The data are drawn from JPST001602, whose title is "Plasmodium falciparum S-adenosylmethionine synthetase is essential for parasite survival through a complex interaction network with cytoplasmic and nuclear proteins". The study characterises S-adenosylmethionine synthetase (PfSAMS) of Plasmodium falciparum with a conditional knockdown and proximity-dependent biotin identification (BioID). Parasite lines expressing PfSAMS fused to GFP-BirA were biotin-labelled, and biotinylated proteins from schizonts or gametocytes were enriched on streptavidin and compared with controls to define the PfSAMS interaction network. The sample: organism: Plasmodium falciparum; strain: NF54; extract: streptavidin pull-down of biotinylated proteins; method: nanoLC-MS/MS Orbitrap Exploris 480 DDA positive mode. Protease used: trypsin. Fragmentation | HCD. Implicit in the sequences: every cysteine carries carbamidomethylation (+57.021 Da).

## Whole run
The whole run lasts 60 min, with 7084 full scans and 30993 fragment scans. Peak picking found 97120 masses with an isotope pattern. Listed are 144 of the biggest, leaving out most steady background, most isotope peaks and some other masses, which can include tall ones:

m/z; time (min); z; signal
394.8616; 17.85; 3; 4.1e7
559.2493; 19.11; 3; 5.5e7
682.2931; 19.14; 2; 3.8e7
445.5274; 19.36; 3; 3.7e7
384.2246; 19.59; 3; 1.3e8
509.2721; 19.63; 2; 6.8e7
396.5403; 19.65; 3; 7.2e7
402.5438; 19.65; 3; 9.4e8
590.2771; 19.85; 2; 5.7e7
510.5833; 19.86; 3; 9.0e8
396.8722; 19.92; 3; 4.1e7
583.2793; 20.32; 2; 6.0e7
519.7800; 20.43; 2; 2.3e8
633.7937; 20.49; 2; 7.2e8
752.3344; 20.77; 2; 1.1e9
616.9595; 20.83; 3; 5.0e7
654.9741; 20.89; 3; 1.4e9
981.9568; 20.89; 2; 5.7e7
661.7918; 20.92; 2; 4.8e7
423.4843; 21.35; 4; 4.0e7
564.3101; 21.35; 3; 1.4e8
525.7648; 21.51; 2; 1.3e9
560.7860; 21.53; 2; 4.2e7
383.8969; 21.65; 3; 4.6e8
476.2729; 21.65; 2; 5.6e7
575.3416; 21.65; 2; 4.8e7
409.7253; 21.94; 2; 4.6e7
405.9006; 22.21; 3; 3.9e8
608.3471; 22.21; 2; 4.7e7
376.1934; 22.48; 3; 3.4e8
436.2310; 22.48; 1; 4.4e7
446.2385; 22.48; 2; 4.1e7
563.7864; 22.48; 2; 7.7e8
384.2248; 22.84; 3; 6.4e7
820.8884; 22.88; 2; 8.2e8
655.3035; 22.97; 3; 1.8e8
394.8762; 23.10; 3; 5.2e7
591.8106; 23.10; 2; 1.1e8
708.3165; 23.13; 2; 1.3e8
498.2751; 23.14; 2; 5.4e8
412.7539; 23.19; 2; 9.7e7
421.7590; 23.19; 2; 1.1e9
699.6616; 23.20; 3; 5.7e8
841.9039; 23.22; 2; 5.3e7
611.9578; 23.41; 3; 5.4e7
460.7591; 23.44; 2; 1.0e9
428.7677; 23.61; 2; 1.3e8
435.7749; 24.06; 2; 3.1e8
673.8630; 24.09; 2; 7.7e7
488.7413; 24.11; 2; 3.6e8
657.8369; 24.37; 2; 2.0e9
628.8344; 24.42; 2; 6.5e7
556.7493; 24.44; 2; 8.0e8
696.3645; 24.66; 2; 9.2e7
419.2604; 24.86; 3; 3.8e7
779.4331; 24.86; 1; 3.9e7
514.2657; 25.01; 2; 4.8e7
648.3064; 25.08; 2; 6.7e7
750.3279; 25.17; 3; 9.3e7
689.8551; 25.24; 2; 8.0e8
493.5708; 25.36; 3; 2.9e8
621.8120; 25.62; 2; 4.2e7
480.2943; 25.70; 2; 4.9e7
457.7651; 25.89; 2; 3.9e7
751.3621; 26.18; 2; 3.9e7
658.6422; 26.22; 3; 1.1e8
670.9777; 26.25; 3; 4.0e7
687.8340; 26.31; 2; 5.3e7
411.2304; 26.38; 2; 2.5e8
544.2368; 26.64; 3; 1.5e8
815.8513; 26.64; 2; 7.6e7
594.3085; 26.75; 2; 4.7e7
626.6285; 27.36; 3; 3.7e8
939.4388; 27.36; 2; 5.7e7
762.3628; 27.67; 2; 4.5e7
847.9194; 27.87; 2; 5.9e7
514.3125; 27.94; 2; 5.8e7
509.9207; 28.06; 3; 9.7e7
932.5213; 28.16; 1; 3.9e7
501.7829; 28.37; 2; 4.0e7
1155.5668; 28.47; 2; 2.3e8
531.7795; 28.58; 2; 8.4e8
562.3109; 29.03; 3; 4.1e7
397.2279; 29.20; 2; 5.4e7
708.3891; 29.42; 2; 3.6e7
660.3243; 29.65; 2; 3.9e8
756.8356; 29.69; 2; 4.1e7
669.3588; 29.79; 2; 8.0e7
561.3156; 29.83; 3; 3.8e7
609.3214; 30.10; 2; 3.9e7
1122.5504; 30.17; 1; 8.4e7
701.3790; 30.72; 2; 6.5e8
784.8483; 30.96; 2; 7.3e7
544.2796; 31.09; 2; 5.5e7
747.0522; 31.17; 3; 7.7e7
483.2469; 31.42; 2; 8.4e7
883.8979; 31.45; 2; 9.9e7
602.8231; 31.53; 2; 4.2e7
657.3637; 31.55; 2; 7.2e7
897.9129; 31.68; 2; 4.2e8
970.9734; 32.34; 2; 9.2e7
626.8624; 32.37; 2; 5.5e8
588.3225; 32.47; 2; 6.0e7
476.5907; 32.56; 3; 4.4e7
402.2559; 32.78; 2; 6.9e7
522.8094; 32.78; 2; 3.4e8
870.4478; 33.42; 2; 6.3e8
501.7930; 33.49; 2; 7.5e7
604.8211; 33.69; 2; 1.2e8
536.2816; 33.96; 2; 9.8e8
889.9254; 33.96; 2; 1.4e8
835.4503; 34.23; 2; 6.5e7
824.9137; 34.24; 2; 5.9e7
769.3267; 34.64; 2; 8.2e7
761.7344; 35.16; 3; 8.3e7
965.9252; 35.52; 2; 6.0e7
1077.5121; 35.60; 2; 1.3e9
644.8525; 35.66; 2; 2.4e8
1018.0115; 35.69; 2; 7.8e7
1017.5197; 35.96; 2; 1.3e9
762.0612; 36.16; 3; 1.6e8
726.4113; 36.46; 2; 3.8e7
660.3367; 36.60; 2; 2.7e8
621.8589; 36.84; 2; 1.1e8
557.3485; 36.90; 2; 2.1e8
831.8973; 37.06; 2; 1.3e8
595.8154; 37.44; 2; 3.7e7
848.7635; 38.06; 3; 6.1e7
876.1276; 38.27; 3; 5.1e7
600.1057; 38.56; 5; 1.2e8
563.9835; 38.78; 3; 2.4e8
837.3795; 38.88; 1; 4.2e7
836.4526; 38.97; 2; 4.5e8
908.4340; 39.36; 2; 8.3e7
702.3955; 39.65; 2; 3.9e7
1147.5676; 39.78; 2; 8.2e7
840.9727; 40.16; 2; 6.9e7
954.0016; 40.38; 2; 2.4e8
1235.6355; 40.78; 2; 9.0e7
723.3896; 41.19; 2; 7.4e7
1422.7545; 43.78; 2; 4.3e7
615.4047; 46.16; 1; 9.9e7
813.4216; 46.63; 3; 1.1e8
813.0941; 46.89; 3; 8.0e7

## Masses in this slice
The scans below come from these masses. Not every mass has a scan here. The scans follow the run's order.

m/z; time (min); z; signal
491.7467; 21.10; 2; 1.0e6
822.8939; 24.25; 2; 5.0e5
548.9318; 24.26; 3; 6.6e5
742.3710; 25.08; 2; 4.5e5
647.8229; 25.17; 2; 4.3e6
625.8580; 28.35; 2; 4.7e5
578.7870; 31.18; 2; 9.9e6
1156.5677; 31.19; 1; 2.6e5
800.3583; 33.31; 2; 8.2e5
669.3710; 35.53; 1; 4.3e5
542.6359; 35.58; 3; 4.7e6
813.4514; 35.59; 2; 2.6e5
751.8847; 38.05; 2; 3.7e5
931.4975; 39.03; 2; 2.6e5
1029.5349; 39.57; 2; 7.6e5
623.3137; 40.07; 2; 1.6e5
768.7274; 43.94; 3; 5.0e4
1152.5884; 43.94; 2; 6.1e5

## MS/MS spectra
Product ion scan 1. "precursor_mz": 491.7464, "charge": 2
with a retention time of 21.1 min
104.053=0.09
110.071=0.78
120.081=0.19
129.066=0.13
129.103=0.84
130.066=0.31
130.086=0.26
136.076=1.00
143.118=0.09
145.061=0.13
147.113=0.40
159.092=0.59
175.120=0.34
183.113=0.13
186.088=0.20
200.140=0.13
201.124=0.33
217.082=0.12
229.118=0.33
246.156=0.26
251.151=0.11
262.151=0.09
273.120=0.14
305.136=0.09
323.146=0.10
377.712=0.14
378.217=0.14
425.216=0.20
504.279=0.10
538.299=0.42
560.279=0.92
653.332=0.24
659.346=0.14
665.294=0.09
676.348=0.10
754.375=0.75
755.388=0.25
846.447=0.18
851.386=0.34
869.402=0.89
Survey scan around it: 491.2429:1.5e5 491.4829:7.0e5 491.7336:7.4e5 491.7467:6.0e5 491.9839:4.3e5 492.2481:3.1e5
Peak annotations: y1 +R (175.12), y2 +S (262.15), y3 +Y (425.22), y4 +L (538.30), y5 +D (653.33), y6 +T (754.38), y7 +D (869.40), b2 +ID (229.12), y7-H2O (851.39), a2 (201.12), internal DT (217.08), Imm-Y (136.08)
Hits:
#1 IDTDLYSR, 99%

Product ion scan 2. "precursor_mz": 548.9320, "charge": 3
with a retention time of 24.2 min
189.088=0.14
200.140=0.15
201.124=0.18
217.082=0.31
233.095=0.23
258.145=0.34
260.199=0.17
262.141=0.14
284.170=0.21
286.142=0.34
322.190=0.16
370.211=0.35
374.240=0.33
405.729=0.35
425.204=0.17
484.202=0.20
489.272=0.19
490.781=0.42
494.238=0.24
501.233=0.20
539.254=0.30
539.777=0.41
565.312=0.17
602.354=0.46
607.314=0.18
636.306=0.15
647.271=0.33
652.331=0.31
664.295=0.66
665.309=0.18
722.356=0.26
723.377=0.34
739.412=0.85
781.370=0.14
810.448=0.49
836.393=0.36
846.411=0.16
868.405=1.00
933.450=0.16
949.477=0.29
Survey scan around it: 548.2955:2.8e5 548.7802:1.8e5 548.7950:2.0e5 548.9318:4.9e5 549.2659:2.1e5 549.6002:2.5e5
Peak annotations: y2 +DK (262.14), y3 +Y (425.20), y4 +N (539.25), y5 +L (652.33), y6 +E (781.37), y7 +S (868.41), b2 +KE (258.15), b4 +EN (501.23), b5 +Y (664.30), b4-NH3 (484.20), b5-NH3 (647.27), b7-H2O (846.41)
Hits:
#1 KEENYISELNYDK, 99%

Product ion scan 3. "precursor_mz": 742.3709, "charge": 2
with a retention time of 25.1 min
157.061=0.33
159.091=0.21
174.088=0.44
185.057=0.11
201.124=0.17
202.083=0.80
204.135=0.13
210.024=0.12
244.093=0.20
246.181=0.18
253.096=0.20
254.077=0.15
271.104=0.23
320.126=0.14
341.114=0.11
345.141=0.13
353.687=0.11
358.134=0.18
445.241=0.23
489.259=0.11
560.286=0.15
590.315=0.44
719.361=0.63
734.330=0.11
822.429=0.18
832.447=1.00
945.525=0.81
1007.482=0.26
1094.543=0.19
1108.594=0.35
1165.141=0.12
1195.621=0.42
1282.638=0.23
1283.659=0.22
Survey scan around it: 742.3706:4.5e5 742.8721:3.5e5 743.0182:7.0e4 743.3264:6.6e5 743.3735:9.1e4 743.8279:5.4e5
Peak annotations: y2 +VK (246.18), y4 +NE (489.26), y5 +T (590.32), y6 +E (719.36), y7 +L (832.45), y8 +L (945.53), y9 +Y (1108.59), y10 +S (1195.62), y11 +S (1282.64), b2 +NS (202.08), b2-NH3 (185.06), b3-H2O (271.10), b4-H2O (358.13), a2 (174.09), internal NE (244.09), internal ETN (345.14)
Hits:
#1 NSSSYLLETNEVK, 99%

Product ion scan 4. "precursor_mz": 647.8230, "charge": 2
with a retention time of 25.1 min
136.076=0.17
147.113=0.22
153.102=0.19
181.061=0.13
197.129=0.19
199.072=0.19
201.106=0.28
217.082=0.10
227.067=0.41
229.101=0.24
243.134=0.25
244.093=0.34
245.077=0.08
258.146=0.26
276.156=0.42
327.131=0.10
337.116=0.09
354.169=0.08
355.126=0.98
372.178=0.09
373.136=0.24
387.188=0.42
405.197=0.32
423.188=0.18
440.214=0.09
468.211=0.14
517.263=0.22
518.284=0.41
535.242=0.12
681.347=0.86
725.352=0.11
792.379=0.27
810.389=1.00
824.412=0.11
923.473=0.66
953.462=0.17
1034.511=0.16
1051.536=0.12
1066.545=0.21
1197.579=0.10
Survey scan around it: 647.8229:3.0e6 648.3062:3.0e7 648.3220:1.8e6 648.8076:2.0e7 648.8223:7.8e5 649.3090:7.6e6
Peak annotations: y1 +K (147.11), y2 +E (276.16), y6 (725.35), y7 +V (824.41), y8 +E (953.46), y9 +I (1066.55), y10 +M (1197.58), b2 +PM (229.10), y2-H2O (258.15), y6-H2O^2+ (354.17), a2 (201.11), Imm-Y (136.08)
Hits:
#1 PMIEVTYQGEK, 98%

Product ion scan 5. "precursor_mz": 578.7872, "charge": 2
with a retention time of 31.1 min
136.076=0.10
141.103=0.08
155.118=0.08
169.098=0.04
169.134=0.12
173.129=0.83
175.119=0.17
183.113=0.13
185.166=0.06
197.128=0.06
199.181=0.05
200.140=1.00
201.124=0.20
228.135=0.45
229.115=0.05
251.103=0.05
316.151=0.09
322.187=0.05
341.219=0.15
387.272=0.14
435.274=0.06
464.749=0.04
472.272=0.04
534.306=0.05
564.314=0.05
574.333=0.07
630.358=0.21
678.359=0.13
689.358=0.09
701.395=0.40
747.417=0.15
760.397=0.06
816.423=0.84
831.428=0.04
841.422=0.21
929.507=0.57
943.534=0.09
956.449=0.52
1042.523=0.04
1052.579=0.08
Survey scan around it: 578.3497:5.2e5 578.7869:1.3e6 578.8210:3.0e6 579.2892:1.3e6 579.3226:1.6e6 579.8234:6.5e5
Peak annotations: y1 +R (175.12), y2 +F (322.19), y3 +I (435.27), y4 +E (564.31), y5 +N (678.36), y6 +Y (841.42), y7 +D (956.45), b2 +SL (201.12), b3 +D (316.15), b2-H2O (183.11), a2 (173.13), Imm-Y (136.08)
Hits:
#1 SLDYNEIFR, 99%

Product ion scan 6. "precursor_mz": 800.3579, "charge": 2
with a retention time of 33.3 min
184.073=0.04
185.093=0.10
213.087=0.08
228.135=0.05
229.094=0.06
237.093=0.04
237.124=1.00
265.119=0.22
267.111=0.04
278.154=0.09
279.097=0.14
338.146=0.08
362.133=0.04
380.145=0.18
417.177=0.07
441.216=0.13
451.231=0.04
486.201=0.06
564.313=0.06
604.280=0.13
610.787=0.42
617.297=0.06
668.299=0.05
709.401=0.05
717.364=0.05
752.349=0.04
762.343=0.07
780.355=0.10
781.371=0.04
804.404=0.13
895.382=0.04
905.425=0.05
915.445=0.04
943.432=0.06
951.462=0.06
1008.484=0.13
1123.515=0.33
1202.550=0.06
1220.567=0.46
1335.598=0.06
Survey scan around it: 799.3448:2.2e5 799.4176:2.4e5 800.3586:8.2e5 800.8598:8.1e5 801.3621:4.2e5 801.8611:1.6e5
Peak annotations: y2 +MK (278.15), y3 +Y (441.22), y4 +Y (604.28), y5 +L (717.36), y6 +S (804.40), y7 +F (951.46), y8 +G (1008.48), y9 +N(deam) (1123.52), y10 +P (1220.57), y10^2+ (610.79), y11 +D (1335.60), y11^2+ (668.30), b2 +TY (265.12), b3 +D (380.15), y10-H2O (1202.55), b3-H2O (362.13), a2 (237.12), internal DP-CO (185.09), internal DP (213.09), internal YD (279.10), internal PN(deam)GF (417.18), internal PN(deam)GFSL (617.30)
Hits:
#1 TYDPN(deam)GFSLYYMK, 99%

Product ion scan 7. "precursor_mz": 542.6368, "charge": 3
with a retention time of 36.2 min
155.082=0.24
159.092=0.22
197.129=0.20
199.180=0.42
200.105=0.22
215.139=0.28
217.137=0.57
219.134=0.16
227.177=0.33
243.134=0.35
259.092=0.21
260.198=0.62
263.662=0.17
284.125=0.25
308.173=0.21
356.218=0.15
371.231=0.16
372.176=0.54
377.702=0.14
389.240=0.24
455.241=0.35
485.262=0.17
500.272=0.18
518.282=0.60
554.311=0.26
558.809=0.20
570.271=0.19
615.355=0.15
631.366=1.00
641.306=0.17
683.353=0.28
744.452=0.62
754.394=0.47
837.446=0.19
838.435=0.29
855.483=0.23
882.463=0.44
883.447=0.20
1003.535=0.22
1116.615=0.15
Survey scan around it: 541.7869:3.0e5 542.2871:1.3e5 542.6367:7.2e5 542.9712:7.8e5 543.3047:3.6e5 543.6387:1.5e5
Peak annotations: y2 +LK (260.20), y3 +E (389.24), y4 +E (518.28), y5 +L (631.37), y6 +I (744.45), b3 +IGH (308.17), b4 +F (455.24), b5 +V (554.31), b6 +E (683.35), b7 +A (754.39), b7^2+ (377.70), y3-H2O (371.23), y4-H2O (500.27), y7-NH3 (855.48), internal IL-CO (199.18), internal AQ (200.11), internal LE-CO (215.14), internal IL (227.18), internal LE (243.13), internal EE (259.09), internal ILE (356.22), internal LEE (372.18), internal ILEE (485.26)
Hits:
#1 IGHFVEAQILEELK, 99%

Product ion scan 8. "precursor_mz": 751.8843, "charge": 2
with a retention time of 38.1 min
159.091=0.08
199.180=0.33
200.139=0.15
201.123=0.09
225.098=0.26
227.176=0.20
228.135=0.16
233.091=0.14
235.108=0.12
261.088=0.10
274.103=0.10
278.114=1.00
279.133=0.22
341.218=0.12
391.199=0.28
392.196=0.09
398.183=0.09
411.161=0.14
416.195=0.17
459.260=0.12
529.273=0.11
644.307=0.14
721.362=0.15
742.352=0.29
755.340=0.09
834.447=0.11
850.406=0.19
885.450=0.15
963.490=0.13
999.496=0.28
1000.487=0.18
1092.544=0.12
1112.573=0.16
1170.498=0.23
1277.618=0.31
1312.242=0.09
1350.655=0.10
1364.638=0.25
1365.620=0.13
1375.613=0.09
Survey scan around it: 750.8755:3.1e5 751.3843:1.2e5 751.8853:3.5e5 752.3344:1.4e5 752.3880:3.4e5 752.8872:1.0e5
Peak annotations: y2 +PY (279.13), y3 +H (416.20), y4 +I (529.27), y5 +D (644.31), y7 +LQ (885.45), y8 +N (999.50), y9 +L (1112.57), b2 +YN (278.11), b3 +L (391.20), y3-H2O (398.18), y6-NH3 (755.34), b2-NH3 (261.09), internal NLL (341.22)
Hits:
#1 YNLLNLQDIHPY, 99%

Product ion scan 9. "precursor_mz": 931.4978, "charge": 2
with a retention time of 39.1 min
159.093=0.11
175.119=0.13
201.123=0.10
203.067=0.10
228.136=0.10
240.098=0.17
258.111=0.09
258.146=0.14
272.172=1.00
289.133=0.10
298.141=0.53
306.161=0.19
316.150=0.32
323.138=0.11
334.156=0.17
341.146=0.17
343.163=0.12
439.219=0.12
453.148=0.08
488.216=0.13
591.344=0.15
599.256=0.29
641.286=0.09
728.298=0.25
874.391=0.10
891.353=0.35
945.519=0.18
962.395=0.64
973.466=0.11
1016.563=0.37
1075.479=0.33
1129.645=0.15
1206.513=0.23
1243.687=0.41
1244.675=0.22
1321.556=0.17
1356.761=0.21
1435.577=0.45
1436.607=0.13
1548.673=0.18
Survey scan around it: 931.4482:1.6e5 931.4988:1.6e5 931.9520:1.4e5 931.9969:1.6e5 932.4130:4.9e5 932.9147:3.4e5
Peak annotations: y1 +R (175.12), y5 (591.34), y6 +K(bio) (945.52), y7 +A (1016.56), y8 +L (1129.65), y9 +N (1243.69), y10 +L (1356.76), b2 +EQ (258.11), b2-H2O (240.10), b3-H2O (341.15), b4-H2O (488.22)
Hits:
#1 EQTFLNLAK(bio)TTITR, 90%

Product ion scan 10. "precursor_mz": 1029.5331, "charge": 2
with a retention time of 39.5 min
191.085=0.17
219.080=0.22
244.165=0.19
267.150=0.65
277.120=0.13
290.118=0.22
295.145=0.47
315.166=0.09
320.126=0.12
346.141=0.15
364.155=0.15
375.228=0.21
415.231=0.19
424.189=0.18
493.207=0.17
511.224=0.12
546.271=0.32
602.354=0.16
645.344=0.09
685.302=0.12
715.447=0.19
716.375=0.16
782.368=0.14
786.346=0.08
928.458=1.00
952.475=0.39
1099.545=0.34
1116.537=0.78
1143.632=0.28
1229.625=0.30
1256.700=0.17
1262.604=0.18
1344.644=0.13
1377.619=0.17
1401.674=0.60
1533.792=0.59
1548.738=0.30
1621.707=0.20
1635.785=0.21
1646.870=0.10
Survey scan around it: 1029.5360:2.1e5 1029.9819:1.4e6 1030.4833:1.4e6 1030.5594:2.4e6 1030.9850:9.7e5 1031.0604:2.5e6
Peak annotations: y3 +DIK (375.23), y5 +NI (602.35), y6 +L (715.45), y10 (1143.63), y11 +I (1256.70), b3-H2O (267.15), b5-H2O (511.22)
Hits:
#1 GINEDCLINNSILNIDIK, 90%
Probably mixed in: SMAFDEDYFGLEYDLSR (2+, m/z 1029.45): b2 (219.08), b3 (290.12), y6 (782.37), y8 (952.48), y9 (1099.55), y10 (1262.60), y13 (1621.71)

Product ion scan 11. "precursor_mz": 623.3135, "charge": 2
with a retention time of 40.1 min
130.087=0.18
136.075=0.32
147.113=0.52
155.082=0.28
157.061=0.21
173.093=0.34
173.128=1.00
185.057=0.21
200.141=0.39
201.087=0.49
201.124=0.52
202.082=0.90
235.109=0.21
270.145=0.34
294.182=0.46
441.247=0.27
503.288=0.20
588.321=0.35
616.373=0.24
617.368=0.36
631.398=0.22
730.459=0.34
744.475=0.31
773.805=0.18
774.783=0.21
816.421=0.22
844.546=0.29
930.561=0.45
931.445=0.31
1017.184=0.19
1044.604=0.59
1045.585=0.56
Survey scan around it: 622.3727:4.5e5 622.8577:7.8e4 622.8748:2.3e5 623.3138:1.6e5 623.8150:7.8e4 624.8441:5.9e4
Peak annotations: y1 +K (147.11), y2 +F (294.18), y3 +F (441.25), y4 +F (588.32), y6 +DI (816.42), y7 +D (931.45), b2 +SN (202.08), y1-NH3 (130.09), b2-NH3 (185.06)
Hits:
#1 SNIDDIFFFK, 99%

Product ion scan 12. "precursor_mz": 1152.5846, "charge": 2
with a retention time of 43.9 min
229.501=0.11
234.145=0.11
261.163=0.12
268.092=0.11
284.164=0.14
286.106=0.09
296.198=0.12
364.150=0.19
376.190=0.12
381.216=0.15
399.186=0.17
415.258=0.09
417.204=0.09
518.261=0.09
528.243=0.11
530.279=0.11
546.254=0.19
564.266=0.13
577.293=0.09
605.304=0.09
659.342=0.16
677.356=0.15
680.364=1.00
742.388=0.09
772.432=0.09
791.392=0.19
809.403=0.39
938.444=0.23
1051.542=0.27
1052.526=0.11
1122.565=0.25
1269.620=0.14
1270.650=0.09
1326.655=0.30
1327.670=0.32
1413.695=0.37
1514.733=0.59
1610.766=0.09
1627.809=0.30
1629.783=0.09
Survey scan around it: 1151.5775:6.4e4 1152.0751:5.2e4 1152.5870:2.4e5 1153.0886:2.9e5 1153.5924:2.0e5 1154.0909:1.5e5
Peak annotations: y2 +SK (234.15), y3 +F (381.22), y6 +PTT (680.36), y7 +E (809.40), y8 +E (938.44), y9 +L (1051.54), y10 +A (1122.57), y11 +F (1269.62), y12 +G (1326.66), y13 +S (1413.70), y14 +T (1514.73), y15 +L (1627.81), b2 +LF (261.16), b3 +D (376.19), b5 +TS (564.27), b6 +L (677.36), y7-H2O (791.39), y15-NH3 (1610.77), b5-H2O (546.25), b6-H2O (659.34), b7-H2O (772.43), internal FDT (364.15), internal TSLL (415.26), y12 M+1 (1327.67)
Hits:
#1 LFDTSLLTSGFALEEPTTFSK, 99%

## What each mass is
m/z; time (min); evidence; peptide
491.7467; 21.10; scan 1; IDTDLYSR
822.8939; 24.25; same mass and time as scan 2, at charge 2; KEENYISELNYDK
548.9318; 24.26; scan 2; KEENYISELNYDK
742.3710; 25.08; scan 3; NSSSYLLETNEVK
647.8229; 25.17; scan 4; PMIEVTYQGEK
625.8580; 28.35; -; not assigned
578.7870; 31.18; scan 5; SLDYNEIFR
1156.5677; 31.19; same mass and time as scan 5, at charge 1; SLDYNEIFR
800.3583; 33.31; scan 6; TYDPN(deam)GFSLYYMK
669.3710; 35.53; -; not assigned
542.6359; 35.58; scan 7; IGHFVEAQILEELK
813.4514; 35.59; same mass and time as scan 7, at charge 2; IGHFVEAQILEELK
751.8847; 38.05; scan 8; YNLLNLQDIHPY
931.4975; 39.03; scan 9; EQTFLNLAK(bio)TTITR
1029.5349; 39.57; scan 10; GINEDCLINNSILNIDIK
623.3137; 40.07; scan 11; SNIDDIFFFK
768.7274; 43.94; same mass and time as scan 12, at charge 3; LFDTSLLTSGFALEEPTTFSK
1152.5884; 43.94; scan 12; LFDTSLLTSGFALEEPTTFSK